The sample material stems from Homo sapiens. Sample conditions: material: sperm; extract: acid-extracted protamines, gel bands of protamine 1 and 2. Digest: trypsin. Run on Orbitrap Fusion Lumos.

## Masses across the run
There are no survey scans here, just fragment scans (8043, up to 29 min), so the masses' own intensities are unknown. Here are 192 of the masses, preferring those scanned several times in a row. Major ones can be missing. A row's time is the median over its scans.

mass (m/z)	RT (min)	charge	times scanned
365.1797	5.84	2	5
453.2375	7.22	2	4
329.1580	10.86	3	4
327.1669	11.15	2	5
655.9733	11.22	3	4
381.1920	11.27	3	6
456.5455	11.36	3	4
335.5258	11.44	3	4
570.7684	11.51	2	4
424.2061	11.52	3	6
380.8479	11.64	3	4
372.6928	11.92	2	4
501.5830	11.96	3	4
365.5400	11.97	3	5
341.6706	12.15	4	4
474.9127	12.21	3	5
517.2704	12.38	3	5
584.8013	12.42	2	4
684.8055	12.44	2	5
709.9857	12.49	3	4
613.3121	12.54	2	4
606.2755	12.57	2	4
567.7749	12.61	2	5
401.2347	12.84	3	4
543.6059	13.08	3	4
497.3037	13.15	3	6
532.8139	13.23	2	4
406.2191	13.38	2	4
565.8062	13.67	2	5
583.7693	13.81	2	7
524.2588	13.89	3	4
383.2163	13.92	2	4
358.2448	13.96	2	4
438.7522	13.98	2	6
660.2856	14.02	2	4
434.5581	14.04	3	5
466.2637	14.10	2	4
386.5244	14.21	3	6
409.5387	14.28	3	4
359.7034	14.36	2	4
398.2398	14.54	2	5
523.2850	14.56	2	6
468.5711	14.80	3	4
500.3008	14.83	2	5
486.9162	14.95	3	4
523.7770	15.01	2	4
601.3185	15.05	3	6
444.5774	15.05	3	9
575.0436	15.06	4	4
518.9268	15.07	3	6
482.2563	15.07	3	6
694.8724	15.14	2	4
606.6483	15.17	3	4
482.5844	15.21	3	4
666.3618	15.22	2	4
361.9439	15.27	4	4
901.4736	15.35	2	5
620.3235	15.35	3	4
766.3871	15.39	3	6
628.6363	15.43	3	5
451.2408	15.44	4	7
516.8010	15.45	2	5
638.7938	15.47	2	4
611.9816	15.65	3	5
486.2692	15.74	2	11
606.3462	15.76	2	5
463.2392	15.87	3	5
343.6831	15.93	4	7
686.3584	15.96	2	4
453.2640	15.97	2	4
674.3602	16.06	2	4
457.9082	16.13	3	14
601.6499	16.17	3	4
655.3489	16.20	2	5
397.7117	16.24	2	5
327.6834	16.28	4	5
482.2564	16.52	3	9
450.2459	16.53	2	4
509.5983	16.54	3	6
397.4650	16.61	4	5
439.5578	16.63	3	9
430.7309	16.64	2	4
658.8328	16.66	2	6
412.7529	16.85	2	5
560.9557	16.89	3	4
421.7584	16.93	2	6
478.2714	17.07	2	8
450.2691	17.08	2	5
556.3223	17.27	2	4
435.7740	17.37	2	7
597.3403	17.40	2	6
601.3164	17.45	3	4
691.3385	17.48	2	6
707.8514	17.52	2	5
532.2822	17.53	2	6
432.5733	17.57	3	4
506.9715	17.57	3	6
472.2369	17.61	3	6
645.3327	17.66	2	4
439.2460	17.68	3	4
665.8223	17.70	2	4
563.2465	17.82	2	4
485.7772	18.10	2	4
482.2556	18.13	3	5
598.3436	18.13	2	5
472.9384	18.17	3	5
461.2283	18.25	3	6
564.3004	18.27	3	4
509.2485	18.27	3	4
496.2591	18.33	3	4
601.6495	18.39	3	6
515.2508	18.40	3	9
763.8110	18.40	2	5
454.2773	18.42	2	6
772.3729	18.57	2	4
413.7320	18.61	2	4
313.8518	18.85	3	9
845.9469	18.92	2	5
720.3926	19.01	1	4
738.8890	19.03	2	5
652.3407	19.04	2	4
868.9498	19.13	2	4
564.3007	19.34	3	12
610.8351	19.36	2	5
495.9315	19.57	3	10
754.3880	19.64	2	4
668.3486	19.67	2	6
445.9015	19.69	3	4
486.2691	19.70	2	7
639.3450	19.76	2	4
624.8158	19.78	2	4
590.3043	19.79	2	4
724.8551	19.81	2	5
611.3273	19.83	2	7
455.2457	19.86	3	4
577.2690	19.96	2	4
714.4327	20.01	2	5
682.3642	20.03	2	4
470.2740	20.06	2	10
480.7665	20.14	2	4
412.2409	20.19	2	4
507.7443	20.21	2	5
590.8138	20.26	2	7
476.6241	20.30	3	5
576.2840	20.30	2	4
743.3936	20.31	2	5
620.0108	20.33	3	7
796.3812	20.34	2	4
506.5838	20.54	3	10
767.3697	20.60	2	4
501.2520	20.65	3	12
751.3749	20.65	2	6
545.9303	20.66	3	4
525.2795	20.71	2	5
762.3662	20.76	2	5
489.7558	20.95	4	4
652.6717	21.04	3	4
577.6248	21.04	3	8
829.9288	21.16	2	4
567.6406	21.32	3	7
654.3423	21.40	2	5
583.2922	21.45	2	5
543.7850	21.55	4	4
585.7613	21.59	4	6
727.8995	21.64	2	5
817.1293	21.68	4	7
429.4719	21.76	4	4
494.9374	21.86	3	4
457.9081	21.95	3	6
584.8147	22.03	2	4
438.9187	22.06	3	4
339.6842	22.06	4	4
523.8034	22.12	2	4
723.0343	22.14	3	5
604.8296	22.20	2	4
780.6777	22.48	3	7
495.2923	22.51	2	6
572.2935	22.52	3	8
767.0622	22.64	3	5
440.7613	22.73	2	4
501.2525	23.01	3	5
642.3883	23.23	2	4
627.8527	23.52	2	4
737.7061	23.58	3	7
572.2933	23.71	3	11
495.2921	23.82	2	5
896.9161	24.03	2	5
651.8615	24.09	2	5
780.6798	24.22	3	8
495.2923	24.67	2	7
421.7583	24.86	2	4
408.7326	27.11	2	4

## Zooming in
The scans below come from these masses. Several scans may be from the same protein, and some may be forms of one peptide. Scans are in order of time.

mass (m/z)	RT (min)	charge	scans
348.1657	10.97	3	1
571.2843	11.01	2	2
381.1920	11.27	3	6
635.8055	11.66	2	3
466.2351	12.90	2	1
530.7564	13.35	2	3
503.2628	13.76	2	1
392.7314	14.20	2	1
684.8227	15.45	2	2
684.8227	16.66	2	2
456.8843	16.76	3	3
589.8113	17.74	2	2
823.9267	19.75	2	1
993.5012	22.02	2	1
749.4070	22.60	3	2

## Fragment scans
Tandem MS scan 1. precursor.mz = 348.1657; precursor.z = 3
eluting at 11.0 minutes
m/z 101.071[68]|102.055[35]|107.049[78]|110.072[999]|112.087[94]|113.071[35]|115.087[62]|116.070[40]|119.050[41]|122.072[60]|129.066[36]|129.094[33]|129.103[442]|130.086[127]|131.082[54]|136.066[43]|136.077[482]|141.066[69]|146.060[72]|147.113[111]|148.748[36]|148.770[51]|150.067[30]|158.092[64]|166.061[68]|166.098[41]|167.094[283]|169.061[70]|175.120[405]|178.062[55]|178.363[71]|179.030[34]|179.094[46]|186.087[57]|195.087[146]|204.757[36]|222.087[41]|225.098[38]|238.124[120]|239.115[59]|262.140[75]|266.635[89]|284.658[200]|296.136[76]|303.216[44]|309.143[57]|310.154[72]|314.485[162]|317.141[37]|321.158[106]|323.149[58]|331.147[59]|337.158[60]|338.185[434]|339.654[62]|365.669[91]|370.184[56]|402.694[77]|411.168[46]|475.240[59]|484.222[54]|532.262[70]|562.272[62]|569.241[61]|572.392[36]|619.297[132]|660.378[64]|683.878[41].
Proposed sequence: THGQSH[Carbamidomethyl]YR 75%
From: Protamine-2 (PRM2, P04554), if the peptide is right
Ions assigned: 175.120 -> y1, 338.185 -> y2, 532.262 -> y3, 266.635 -> y3 2+, 619.297 -> y4, 310.154 -> y4 2+, 402.694 -> y6 2+, 314.485 -> y7 3+, 239.115 -> b2, 296.136 -> b3, 158.092 -> y1-NH3, 321.158 -> y2-NH3, 365.669 -> y5-NH3 2+, 167.094 -> int HG-CO, 186.087 -> int GQ, 195.087 -> int HG, 323.149 -> int HGQ, 101.071 -> Q immonium, 110.072 -> H immonium, 112.087 -> R-NH3 immonium, 136.077 -> Y immonium

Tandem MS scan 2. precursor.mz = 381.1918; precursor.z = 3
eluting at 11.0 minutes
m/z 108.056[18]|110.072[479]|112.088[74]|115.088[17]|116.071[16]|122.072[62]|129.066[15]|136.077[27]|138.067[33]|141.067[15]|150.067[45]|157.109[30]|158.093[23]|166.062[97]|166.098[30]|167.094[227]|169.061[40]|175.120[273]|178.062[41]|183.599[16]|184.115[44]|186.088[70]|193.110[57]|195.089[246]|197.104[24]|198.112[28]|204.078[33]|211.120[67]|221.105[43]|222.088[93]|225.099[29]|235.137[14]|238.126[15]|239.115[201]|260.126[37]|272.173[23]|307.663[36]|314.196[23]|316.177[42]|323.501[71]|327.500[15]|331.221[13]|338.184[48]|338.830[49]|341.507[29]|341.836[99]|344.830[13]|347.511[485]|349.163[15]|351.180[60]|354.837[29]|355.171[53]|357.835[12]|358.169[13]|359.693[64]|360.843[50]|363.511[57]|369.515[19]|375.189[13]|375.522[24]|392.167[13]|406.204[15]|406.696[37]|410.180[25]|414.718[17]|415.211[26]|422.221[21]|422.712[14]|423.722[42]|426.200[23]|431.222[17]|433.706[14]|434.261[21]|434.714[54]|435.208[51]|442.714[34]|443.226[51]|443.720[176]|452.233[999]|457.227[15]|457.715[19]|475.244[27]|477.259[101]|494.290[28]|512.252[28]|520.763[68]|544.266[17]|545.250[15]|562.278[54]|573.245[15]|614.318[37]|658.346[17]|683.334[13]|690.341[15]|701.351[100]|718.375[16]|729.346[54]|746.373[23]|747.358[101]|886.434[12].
Proposed sequence: THGQSHYRR 99%
From: Protamine-2 (PRM2, P04554)
Ions assigned: 175.120 -> y1, 331.221 -> y2, 494.290 -> y3, 316.177 -> y4 2+, 718.375 -> y5, 359.693 -> y5 2+, 423.722 -> y6 2+, 452.233 -> y7 2+, 520.763 -> y8 2+, 347.511 -> y8 3+, 239.115 -> b2, 157.109 -> y1-H2O, 158.093 -> y1-NH3, 314.196 -> y2-NH3, 477.259 -> y3-NH3, 614.318 -> y4-NH3, 307.663 -> y4-NH3 2+, 701.351 -> y5-NH3, 351.180 -> y5-NH3 2+, 414.718 -> y6-H2O 2+, 415.211 -> y6-NH3 2+, 886.434 -> y7-NH3, 443.226 -> y7-H2O 2+, 443.720 -> y7-NH3 2+, 512.252 -> y8-NH3 2+, 221.105 -> b2-H2O, 211.120 -> a2, 375.189 -> precursor-H2O 3+, 375.522 -> precursor-NH3 3+, 167.094 -> int HG-CO, 186.088 -> int GQ, 195.089 -> int HG, 197.104 -> int SH-CO, 225.099 -> int SH, 410.180 -> int HGQS, 544.266 -> int SHYR, 110.072 -> H immonium, 112.088 -> R-NH3 immonium, 136.077 -> Y immonium

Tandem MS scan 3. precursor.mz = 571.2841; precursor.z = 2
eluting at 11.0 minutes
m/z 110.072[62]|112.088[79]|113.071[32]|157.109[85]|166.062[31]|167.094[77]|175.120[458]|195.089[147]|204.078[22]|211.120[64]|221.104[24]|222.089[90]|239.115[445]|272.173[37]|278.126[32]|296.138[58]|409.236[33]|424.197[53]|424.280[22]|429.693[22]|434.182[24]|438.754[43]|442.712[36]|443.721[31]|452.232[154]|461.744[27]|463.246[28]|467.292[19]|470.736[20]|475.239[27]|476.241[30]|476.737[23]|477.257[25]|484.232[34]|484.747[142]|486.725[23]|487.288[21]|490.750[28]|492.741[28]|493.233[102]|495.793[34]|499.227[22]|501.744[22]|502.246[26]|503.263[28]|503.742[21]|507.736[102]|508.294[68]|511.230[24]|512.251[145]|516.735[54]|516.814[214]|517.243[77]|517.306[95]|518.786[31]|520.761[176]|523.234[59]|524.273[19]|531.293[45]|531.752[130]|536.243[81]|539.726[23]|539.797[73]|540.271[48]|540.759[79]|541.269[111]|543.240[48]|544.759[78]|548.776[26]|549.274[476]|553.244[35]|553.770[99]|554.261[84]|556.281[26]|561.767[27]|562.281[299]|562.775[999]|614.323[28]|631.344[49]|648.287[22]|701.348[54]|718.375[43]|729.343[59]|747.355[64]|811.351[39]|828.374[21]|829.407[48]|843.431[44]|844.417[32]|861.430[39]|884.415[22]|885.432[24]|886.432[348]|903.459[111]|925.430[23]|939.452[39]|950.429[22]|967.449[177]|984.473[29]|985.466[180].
Same neutral mass as scan 2, at another charge and at about the same time. Recurring here: that scan's b2, y1, y5, y7 2+ and y8 2+.
Proposed sequence: THGQSHYRR 99%
From: Protamine-2 (PRM2, P04554)
Ions assigned: 175.120 -> y1, 631.344 -> y4, 718.375 -> y5, 903.459 -> y7, 452.232 -> y7 2+, 520.761 -> y8 2+, 239.115 -> b2, 296.138 -> b3, 424.197 -> b4, 511.230 -> b5, 648.287 -> b6, 811.351 -> b7, 967.449 -> b8, 484.232 -> b8 2+, 157.109 -> y1-H2O, 477.257 -> y3-NH3, 614.323 -> y4-NH3, 701.348 -> y5-NH3, 829.407 -> y6-NH3, 885.432 -> y7-H2O, 886.432 -> y7-NH3, 443.721 -> y7-NH3 2+, 512.251 -> y8-NH3 2+, 221.104 -> b2-H2O, 278.126 -> b3-H2O, 950.429 -> b8-NH3, 211.120 -> a2, 939.452 -> a8, 562.281 -> precursor-H2O 2+, 562.775 -> precursor-NH3 2+, 167.094 -> int HG-CO, 195.089 -> int HG, 110.072 -> H immonium, 112.088 -> R-NH3 immonium

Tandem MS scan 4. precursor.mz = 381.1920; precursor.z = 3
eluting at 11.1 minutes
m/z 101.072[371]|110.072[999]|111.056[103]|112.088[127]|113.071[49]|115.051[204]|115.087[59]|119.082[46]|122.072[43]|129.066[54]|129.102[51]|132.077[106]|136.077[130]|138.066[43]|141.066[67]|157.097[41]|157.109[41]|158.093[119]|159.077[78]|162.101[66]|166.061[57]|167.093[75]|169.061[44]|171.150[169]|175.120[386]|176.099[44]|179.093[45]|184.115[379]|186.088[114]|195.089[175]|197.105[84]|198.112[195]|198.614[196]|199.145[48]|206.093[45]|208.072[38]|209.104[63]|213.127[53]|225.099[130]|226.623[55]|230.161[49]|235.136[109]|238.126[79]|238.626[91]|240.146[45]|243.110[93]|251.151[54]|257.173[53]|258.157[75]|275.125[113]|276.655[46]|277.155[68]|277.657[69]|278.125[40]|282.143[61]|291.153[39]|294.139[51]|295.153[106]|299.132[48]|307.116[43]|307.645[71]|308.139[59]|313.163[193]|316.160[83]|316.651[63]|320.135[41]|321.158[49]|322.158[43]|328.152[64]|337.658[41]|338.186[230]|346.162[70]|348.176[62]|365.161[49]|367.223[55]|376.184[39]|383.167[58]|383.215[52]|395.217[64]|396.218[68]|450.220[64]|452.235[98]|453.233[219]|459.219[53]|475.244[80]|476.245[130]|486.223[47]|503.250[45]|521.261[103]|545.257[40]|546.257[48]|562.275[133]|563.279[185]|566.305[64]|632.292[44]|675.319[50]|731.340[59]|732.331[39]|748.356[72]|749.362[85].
Proposed sequence: RTHGQSHYR 99%
From: Protamine-2 (PRM2, P04554)
Ions assigned: 175.120 -> y1, 338.186 -> y2, 475.244 -> y3, 238.126 -> y3 2+, 562.275 -> y4, 258.157 -> b2, 395.217 -> b3, 198.112 -> b3 2+, 452.235 -> b4, 226.623 -> b4 2+, 157.109 -> y1-H2O, 158.093 -> y1-NH3, 321.158 -> y2-NH3, 240.146 -> b2-H2O, 282.143 -> b5-NH3 2+, 230.161 -> a2, 367.223 -> a3, 101.072 -> Q immonium, 110.072 -> H immonium, 112.088 -> R-NH3 immonium, 136.077 -> Y immonium

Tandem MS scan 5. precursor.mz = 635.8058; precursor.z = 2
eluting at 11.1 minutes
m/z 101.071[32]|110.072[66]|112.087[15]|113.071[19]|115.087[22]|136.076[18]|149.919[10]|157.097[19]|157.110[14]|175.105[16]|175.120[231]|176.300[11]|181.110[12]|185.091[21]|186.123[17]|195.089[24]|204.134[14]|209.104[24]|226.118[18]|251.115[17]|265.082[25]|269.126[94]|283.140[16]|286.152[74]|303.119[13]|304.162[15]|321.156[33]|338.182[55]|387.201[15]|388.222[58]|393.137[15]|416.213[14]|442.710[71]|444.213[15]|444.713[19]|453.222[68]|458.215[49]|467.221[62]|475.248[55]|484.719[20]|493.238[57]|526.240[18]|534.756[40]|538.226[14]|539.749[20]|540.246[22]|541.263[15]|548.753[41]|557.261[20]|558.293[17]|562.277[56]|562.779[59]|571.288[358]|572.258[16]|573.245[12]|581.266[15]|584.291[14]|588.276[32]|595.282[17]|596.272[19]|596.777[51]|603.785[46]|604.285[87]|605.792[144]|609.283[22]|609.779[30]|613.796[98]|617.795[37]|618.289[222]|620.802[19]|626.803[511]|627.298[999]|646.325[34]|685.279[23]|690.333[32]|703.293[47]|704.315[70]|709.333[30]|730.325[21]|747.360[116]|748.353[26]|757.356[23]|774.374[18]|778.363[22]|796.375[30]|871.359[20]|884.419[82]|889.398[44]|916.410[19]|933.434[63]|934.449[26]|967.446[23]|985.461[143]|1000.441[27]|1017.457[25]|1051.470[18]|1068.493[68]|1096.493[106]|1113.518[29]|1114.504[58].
Against scan 4, the neutral mass is about 129.04 Da heavier. Shared peaks include that scan's y1, y2, y3 and y4. Moved by the same mass: scan 4's b2 to 387.201 (b3 here).
Proposed sequence: ERTHGQSHYR 99%
From: Protamine-2 (PRM2, P04554)
Ions assigned: 175.120 -> y1, 338.182 -> y2, 475.248 -> y3, 562.277 -> y4, 690.333 -> y5, 747.360 -> y6, 884.419 -> y7, 442.710 -> y7 2+, 985.461 -> y8, 493.238 -> y8 2+, 571.288 -> y9 2+, 286.152 -> b2, 387.201 -> b3, 709.333 -> b6, 796.375 -> b7, 933.434 -> b8, 467.221 -> b8 2+, 1096.493 -> b9, 548.753 -> b9 2+, 157.110 -> y1-H2O, 321.156 -> y2-NH3, 458.215 -> y3-NH3, 730.325 -> y6-NH3, 967.446 -> y8-H2O, 484.719 -> y8-NH3 2+, 562.779 -> y9-NH3 2+, 269.126 -> b2-NH3, 778.363 -> b7-H2O, 916.410 -> b8-NH3, 539.749 -> b9-H2O 2+, 540.246 -> b9-NH3 2+, 626.803 -> precursor-H2O 2+, 627.298 -> precursor-NH3 2+, 195.089 -> int HG, 101.071 -> Q immonium, 110.072 -> H immonium, 112.087 -> R-NH3 immonium, 136.076 -> Y immonium

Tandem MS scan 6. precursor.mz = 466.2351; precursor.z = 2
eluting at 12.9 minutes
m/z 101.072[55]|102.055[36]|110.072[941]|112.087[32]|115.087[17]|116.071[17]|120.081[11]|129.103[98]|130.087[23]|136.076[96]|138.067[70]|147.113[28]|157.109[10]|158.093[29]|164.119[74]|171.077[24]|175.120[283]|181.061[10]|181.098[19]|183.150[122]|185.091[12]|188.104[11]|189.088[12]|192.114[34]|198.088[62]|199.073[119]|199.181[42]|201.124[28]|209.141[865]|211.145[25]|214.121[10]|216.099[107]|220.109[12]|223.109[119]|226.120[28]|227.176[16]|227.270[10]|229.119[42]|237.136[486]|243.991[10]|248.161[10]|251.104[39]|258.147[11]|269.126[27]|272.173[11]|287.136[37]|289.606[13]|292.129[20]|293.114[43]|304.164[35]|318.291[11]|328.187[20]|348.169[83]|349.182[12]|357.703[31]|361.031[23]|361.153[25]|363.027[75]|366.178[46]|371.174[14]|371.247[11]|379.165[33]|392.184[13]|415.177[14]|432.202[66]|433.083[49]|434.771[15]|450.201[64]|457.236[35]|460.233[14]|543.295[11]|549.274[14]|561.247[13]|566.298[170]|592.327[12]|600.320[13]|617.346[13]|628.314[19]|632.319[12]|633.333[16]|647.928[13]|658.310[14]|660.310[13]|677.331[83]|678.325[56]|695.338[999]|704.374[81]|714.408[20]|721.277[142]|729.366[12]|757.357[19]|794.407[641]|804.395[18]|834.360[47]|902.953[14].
Proposed sequence: HVEVYER 95%
From: Protamine-2 (PRM2, P04554)
Ions assigned: 175.120 -> y1, 304.164 -> y2, 566.298 -> y4, 695.338 -> y5, 348.169 -> y5 2+, 794.407 -> y6, 237.136 -> b2, 366.178 -> b3, 628.314 -> b5, 757.357 -> b6, 157.109 -> y1-H2O, 158.093 -> y1-NH3, 287.136 -> y2-NH3, 450.201 -> y3-NH3, 549.274 -> y4-NH3, 677.331 -> y5-H2O, 209.141 -> a2, 600.320 -> a5, 457.236 -> precursor-H2O 2+, 201.124 -> int VE-CO, 229.119 -> int VE, 293.114 -> int YE, 328.187 -> int VEV, 392.184 -> int EVY, 102.055 -> E immonium, 110.072 -> H immonium, 112.087 -> R-NH3 immonium, 136.076 -> Y immonium

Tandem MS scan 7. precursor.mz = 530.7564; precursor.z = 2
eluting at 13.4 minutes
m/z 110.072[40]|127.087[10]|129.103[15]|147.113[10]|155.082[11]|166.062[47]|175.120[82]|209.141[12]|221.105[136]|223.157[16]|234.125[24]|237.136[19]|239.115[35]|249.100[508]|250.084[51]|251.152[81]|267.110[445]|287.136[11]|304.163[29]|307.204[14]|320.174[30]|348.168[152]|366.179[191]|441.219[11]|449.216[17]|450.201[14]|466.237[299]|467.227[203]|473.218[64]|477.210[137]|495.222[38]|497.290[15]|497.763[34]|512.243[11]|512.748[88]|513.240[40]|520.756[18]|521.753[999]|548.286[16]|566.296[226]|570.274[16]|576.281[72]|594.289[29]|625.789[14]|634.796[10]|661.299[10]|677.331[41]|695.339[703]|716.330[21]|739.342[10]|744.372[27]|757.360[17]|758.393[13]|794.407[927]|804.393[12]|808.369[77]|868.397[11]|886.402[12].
Relative to scan 6, this peptide measures about 129.04 Da heavier. Shared peaks include that scan's y1, y2, y4, y5 and y6. Shifted by that mass: scan 6's b2 to 366.179 (b3 here), b3 to 495.222 (b4 here), b5 to 757.360 (b6 here), b6 to 886.402 (b7 here).
Proposed sequence: EHVEVYER 99%
From: Protamine-2 (PRM2, P04554)
Ions assigned: 175.120 -> y1, 304.163 -> y2, 467.227 -> y3, 566.296 -> y4, 695.339 -> y5, 794.407 -> y6, 466.237 -> y7 2+, 267.110 -> b2, 366.179 -> b3, 495.222 -> b4, 594.289 -> b5, 757.360 -> b6, 886.402 -> b7, 287.136 -> y2-NH3, 449.216 -> y3-H2O, 450.201 -> y3-NH3, 548.286 -> y4-H2O, 677.331 -> y5-H2O, 249.100 -> b2-H2O, 477.210 -> b4-H2O, 576.281 -> b5-H2O, 739.342 -> b6-H2O, 239.115 -> a2, 521.753 -> precursor-H2O 2+, 209.141 -> int HV-CO, 237.136 -> int HV, 110.072 -> H immonium

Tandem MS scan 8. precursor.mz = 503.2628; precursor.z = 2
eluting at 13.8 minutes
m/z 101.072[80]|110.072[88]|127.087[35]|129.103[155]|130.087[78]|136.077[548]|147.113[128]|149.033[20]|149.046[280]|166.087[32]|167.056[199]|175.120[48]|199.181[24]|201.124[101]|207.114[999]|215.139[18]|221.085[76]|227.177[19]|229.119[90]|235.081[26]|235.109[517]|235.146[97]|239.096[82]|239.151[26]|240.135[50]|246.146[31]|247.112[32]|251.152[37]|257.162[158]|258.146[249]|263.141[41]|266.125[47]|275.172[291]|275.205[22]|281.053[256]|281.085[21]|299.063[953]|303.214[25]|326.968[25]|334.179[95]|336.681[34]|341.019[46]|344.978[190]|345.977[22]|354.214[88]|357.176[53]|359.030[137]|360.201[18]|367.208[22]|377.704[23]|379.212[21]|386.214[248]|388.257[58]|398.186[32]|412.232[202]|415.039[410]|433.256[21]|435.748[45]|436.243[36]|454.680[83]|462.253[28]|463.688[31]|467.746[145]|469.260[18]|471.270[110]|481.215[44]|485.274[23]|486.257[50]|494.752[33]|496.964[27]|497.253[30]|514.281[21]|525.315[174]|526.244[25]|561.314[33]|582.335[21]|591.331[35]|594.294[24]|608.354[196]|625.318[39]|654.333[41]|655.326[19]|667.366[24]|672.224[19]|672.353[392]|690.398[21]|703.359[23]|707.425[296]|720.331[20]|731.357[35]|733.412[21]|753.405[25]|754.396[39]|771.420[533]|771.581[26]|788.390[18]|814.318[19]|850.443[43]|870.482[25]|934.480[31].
Proposed sequence: AYVM[Oxidation]LHQK 99%
From: Zona pellucida-binding protein 1 (ZPBP, Q9BS86)
Ions assigned: 147.113 -> y1, 275.172 -> y2, 412.232 -> y3, 525.315 -> y4, 672.353 -> y5, 336.681 -> y5 2+, 771.420 -> y6, 386.214 -> y6 2+, 934.480 -> y7, 467.746 -> y7 2+, 235.109 -> b2, 334.179 -> b3, 481.215 -> b4, 594.294 -> b5, 731.357 -> b6, 129.103 -> y1-H2O, 130.087 -> y1-NH3, 257.162 -> y2-H2O, 258.146 -> y2-NH3, 608.354 -> y5-CH4SO, 655.326 -> y5-NH3, 707.425 -> y6-CH4SO, 754.396 -> y6-NH3, 354.214 -> y6-CH4SO 2+, 377.704 -> y6-NH3 2+, 870.482 -> y7-CH4SO, 435.748 -> y7-CH4SO 2+, 357.176 -> b6-H2O 2+, 207.114 -> a2, 703.359 -> a6, 494.752 -> precursor-NH3 2+, 235.146 -> int YV-CO, 247.112 -> int VM[Oxidation], 251.152 -> int LH, 263.141 -> int YV, 266.125 -> int HQ, 379.212 -> int LHQ, 398.186 -> int M[Oxidation]LH, 497.253 -> int VM[Oxidation]LH, 526.244 -> int M[Oxidation]LHQ, 101.072 -> Q immonium, 110.072 -> H immonium, 136.077 -> Y immonium

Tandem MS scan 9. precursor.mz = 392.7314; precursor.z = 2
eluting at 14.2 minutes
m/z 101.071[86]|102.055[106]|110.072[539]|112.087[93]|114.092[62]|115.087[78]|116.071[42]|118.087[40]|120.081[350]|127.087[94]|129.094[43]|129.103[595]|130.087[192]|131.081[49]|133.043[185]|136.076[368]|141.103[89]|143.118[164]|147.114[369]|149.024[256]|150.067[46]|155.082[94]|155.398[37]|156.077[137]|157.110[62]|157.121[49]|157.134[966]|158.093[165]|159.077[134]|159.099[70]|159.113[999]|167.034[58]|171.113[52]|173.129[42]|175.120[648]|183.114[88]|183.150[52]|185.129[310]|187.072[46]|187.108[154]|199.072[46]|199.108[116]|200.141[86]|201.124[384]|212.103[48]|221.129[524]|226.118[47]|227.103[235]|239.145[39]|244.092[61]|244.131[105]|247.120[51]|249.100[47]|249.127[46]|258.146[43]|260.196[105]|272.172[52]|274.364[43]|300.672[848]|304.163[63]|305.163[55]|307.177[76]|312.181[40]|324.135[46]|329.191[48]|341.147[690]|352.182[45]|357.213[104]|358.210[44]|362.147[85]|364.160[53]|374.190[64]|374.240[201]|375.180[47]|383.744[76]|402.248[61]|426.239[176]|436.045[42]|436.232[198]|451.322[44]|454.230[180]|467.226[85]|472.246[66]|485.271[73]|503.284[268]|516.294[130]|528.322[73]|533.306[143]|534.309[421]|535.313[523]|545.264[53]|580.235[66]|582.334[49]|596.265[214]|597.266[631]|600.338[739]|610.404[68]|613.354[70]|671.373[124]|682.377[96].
Proposed sequence: LAPENLK 99%
From: Ciliary microtubule inner protein 2C (CIMIP2C, A6NJV1)
Ions assigned: 147.114 -> y1, 260.196 -> y2, 374.240 -> y3, 503.284 -> y4, 600.338 -> y5, 300.672 -> y5 2+, 671.373 -> y6, 185.129 -> b2, 129.103 -> y1-H2O, 130.087 -> y1-NH3, 357.213 -> y3-NH3, 485.271 -> y4-H2O, 582.334 -> y5-H2O, 157.134 -> a2, 341.147 -> int PEN, 454.230 -> int PENL, 102.055 -> E immonium

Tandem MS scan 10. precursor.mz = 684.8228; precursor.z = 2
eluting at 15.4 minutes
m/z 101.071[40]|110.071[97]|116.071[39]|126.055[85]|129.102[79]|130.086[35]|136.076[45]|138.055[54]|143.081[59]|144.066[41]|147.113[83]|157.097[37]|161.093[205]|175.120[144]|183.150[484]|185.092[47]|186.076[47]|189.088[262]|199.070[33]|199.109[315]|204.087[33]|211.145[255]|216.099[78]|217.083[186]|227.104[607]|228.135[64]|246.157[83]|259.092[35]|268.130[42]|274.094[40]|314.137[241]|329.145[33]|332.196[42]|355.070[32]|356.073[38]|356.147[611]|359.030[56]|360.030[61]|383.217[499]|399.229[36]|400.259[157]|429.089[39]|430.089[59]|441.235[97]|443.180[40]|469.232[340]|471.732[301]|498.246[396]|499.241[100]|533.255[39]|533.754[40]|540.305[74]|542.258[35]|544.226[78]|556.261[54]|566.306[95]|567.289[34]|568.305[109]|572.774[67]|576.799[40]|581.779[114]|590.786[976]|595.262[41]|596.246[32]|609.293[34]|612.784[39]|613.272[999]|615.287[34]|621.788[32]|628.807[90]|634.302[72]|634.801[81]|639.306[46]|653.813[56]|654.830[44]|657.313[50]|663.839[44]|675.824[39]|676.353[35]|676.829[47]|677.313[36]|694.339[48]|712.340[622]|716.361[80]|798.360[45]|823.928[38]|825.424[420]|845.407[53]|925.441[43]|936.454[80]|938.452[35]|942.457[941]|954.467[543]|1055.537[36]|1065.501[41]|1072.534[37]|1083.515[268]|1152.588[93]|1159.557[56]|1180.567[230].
Proposed sequence: TSPEELVN[Deamidated]DHAR 99%
From: Sperm protein associated with the nucleus on the X chromosome C (SPANXC, Q9NY87) (or a close relative)
Ions assigned: 175.120 -> y1, 246.157 -> y2, 383.217 -> y3, 498.246 -> y4, 613.272 -> y5, 712.340 -> y6, 825.424 -> y7, 954.467 -> y8, 1083.515 -> y9, 542.258 -> y9 2+, 1180.567 -> y10, 590.786 -> y10 2+, 634.302 -> y11 2+, 189.088 -> b2, 544.226 -> b5, 657.313 -> b6, 595.262 -> y5-H2O, 596.246 -> y5-NH3, 936.454 -> y8-H2O, 1065.501 -> y9-H2O, 533.255 -> y9-H2O 2+, 581.779 -> y10-H2O 2+, 268.130 -> b3-H2O, 639.306 -> b6-H2O, 161.093 -> a2, 675.824 -> precursor-H2O 2+, 157.097 -> int SP-CO, 185.092 -> int SP, 199.109 -> int PE-CO, 227.104 -> int PE, 259.092 -> int EE, 314.137 -> int SPE, 356.147 -> int PEE, 443.180 -> int SPEE, 469.232 -> int PEEL, 568.305 -> int PEELV, 110.071 -> H immonium, 533.754 -> y9-H2O 2+ M+1, 634.801 -> y11 2+ M+1

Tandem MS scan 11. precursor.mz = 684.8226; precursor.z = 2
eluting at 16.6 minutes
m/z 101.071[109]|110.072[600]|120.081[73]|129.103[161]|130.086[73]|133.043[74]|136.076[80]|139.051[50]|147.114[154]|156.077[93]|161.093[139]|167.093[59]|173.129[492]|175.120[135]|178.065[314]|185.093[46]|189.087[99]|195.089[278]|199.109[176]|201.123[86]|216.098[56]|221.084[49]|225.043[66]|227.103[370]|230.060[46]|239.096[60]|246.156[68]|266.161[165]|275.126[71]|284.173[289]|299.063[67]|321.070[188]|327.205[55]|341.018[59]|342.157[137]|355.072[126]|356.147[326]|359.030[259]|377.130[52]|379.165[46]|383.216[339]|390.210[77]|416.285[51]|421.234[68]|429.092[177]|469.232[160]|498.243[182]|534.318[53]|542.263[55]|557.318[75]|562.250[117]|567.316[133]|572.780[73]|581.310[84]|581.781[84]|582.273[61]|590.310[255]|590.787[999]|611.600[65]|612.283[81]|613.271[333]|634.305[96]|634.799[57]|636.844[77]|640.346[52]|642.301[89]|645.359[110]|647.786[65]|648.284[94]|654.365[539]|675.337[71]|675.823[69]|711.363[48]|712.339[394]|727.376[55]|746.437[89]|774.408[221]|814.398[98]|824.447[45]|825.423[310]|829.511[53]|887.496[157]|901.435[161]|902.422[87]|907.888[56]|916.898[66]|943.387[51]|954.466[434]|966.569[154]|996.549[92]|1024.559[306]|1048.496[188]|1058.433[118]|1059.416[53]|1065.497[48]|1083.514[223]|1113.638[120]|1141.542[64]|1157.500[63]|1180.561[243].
The same precursor as scan 10. Recurring here: that scan's y6, y7, y8, y9, y9 2+, y10, y10 2+ and y11 2+.
Proposed sequence: TSPEELVN[Deamidated]DHAR 99%
From: Sperm protein associated with the nucleus on the X chromosome C (SPANXC, Q9NY87) (or a close relative)
Ions assigned: 175.120 -> y1, 246.156 -> y2, 383.216 -> y3, 498.243 -> y4, 613.271 -> y5, 712.339 -> y6, 825.423 -> y7, 954.466 -> y8, 1083.514 -> y9, 542.263 -> y9 2+, 1180.561 -> y10, 590.787 -> y10 2+, 634.305 -> y11 2+, 189.087 -> b2, 562.250 -> b10 2+, 1065.497 -> y9-H2O, 581.781 -> y10-H2O 2+, 582.273 -> y10-NH3 2+, 161.093 -> a2, 675.823 -> precursor-H2O 2+, 356.147 -> int PEE, 469.232 -> int PEEL, 110.072 -> H immonium

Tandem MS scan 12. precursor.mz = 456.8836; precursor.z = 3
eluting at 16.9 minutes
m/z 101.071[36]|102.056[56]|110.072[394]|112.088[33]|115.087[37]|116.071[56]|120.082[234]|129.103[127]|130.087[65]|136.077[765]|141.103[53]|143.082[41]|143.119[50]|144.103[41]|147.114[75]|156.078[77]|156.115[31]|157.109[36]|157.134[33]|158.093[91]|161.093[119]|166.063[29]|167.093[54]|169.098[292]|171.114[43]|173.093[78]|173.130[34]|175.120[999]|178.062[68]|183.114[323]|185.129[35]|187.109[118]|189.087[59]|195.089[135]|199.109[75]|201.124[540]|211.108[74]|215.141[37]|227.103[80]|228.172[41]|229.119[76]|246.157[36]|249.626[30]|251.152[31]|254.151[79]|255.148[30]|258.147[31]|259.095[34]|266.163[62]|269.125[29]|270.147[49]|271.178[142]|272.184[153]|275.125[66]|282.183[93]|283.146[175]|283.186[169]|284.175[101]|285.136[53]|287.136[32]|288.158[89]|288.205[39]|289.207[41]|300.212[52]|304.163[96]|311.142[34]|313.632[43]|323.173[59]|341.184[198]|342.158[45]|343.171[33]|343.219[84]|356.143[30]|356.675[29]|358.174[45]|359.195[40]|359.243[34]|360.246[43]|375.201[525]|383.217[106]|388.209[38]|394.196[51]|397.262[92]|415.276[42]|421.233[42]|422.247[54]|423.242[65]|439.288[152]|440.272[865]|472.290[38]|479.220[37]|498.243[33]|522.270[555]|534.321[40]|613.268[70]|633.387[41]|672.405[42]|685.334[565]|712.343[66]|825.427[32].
The same neutral mass as scan 11, at another charge and at about the same time. Recurring here: scan 11's b2, y1, y2, y3, y4, y5, y6 and y7.
Proposed sequence: TSPEELVN[Deamidated]DHAR 99%
From: Sperm protein associated with the nucleus on the X chromosome C (SPANXC, Q9NY87) (or a close relative)
Ions assigned: 175.120 -> y1, 246.157 -> y2, 383.217 -> y3, 498.243 -> y4, 249.626 -> y4 2+, 613.268 -> y5, 712.343 -> y6, 356.675 -> y6 2+, 825.427 -> y7, 394.196 -> y10 3+, 189.087 -> b2, 157.109 -> y1-H2O, 158.093 -> y1-NH3, 161.093 -> a2, 258.147 -> a3, 102.056 -> E immonium, 110.072 -> H immonium, 112.088 -> R-NH3 immonium

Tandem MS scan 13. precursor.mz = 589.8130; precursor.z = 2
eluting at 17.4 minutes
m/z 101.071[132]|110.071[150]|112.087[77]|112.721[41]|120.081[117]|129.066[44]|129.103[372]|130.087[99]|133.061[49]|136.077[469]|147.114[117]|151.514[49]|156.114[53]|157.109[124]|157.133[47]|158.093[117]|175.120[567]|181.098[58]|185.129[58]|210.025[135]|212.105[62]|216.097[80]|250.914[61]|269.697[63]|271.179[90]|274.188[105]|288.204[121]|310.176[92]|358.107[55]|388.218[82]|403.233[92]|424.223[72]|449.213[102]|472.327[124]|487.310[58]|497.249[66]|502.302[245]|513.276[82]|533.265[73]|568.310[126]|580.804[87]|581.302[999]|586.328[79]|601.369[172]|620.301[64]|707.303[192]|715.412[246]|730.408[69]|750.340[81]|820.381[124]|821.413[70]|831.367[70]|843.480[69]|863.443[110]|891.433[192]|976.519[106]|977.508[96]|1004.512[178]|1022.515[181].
Proposed sequence: no reliable match

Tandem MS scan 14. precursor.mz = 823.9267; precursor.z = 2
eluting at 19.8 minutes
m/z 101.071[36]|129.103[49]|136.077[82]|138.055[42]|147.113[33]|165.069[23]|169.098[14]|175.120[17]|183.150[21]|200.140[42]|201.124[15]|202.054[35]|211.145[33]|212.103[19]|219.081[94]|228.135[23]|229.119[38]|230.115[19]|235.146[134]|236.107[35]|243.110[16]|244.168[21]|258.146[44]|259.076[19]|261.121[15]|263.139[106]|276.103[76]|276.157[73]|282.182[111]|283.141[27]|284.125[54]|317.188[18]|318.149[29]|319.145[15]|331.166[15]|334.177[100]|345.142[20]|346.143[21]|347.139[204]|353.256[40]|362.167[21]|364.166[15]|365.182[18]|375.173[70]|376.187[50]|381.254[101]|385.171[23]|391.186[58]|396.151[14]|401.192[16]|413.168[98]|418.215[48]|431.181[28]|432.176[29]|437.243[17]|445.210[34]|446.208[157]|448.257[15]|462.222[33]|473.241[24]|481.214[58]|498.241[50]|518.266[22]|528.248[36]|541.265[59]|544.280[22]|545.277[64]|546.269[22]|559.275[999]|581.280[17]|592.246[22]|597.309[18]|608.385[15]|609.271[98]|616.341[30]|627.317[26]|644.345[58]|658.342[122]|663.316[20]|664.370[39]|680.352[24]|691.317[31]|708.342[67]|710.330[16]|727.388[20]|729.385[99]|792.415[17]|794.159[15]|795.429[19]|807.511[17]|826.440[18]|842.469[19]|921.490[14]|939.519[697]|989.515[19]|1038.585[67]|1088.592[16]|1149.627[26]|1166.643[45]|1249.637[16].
Proposed sequence: YVAM[Oxidation]QVPIAVPADEK 99%
From: Isoform 3 of Calcium-binding tyrosine phosphorylation-regulated protein (CABYR, O75952-3)
Ions assigned: 147.113 -> y1, 276.157 -> y2, 391.186 -> y3, 462.222 -> y4, 559.275 -> y5, 658.342 -> y6, 729.385 -> y7, 842.469 -> y8, 939.519 -> y9, 1038.585 -> y10, 1166.643 -> y11, 263.139 -> b2, 334.177 -> b3, 481.214 -> b4, 609.271 -> b5, 708.342 -> b6, 989.515 -> b9, 1088.592 -> b10, 129.103 -> y1-H2O, 258.146 -> y2-H2O, 541.265 -> y5-H2O, 1149.627 -> y11-NH3, 545.277 -> b5-CH4SO, 592.246 -> b5-NH3, 644.345 -> b6-CH4SO, 691.317 -> b6-NH3, 235.146 -> a2, 581.280 -> a5, 169.098 -> int PA, 183.150 -> int PI-CO, 200.140 -> int QV-CO, 211.145 -> int PI, 219.081 -> int AM[Oxidation], 228.135 -> int QV, 276.103 -> int M[Oxidation]Q, 282.182 -> int PIA, 284.125 -> int PAD, 318.149 -> int VAM[Oxidation], 347.139 -> int AM[Oxidation]Q, 375.173 -> int M[Oxidation]QV, 381.254 -> int VPIA, 413.168 -> int PADE, 446.208 -> int VAM[Oxidation]Q, 101.071 -> Q immonium, 136.077 -> Y immonium

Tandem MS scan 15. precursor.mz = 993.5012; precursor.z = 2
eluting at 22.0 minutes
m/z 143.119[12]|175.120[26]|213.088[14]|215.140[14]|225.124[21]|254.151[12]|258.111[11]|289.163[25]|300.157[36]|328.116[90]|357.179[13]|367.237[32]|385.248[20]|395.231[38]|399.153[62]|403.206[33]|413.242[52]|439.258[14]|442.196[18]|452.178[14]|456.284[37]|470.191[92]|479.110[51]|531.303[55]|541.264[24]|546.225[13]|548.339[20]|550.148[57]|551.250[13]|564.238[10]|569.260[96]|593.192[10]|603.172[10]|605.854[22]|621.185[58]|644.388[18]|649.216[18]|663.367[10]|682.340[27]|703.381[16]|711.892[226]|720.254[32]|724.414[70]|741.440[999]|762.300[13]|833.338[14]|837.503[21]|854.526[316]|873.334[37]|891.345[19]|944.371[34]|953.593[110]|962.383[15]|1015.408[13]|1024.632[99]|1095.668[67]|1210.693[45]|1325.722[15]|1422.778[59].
Proposed sequence: ELGIC[Trioxidation]PDDAAVIPIKNNR 90%
From: Prolactin-inducible protein (PIP, P12273)
Ions assigned: 175.120 -> y1, 289.163 -> y2, 403.206 -> y3, 531.303 -> y4, 644.388 -> y5, 741.440 -> y6, 854.526 -> y7, 953.593 -> y8, 1024.632 -> y9, 1095.668 -> y10, 548.339 -> y10 2+, 1210.693 -> y11, 605.854 -> y11 2+, 1325.722 -> y12, 663.367 -> y12 2+, 1422.778 -> y13, 711.892 -> y13 2+, 300.157 -> b3, 413.242 -> b4, 564.238 -> b5, 891.345 -> b8, 962.383 -> b9, 724.414 -> y6-NH3, 837.503 -> y7-NH3, 703.381 -> y13-NH3 2+, 225.124 -> b2-H2O, 395.231 -> b4-H2O, 546.225 -> b5-H2O, 873.334 -> b8-H2O, 944.371 -> b9-H2O, 1015.408 -> b10-H2O, 215.140 -> a2, 385.248 -> a4, 213.088 -> int PD, 258.111 -> int DAA, 328.116 -> int PDD, 357.179 -> int DAAV, 399.153 -> int PDDA, 470.191 -> int PDDAA, 479.110 -> int C[Trioxidation]PDD, 569.260 -> int PDDAAV

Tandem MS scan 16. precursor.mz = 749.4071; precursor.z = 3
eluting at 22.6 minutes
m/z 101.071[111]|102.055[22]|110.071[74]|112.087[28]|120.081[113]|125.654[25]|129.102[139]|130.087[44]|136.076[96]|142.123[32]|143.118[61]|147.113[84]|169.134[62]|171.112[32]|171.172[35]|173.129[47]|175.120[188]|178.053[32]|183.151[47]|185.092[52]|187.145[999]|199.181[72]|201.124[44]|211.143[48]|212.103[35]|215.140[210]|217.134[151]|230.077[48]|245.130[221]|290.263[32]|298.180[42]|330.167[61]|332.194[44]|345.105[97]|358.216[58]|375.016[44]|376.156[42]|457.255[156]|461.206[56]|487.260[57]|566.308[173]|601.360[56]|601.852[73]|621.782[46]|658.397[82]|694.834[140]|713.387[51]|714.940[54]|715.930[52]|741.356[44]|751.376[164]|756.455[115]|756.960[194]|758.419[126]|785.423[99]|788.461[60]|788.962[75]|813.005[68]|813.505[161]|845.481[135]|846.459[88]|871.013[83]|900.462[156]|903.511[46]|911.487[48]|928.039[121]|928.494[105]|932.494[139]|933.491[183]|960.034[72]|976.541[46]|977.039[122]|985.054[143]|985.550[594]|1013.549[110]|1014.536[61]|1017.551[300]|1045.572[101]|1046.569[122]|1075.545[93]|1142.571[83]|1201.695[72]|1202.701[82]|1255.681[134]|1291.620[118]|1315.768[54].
Proposed sequence: unassigned

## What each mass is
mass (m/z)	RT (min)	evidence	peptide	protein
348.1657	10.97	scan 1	THGQSH[Carbamidomethyl]YR (uncertain)	PRM2, if the peptide is right
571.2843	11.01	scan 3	THGQSHYRR	PRM2
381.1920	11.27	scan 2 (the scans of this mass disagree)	THGQSHYRR	PRM2
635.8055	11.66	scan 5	ERTHGQSHYR	PRM2
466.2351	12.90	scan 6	HVEVYER	PRM2
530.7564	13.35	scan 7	EHVEVYER	PRM2
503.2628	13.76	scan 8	AYVM[Oxidation]LHQK	ZPBP
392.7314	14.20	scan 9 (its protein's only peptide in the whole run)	LAPENLK	CIMIP2C (rests on one peptide)
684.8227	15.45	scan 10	TSPEELVN[Deamidated]DHAR	SPANXC (or a close relative)
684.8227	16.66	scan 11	TSPEELVN[Deamidated]DHAR	SPANXC (or a close relative)
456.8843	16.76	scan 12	TSPEELVN[Deamidated]DHAR	SPANXC (or a close relative)
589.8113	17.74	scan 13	not assigned	-
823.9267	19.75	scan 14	YVAM[Oxidation]QVPIAVPADEK	CABYR
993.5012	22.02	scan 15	ELGIC[Trioxidation]PDDAAVIPIKNNR	PIP
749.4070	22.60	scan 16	not assigned	-

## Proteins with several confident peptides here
- Scans 2, 3, 4, 5, 6 and 7: 5 peptides of Protamine-2 (PRM2, P04554). These scans cover residues 39-55 of its 102 residues. Scan 1 may belong here too.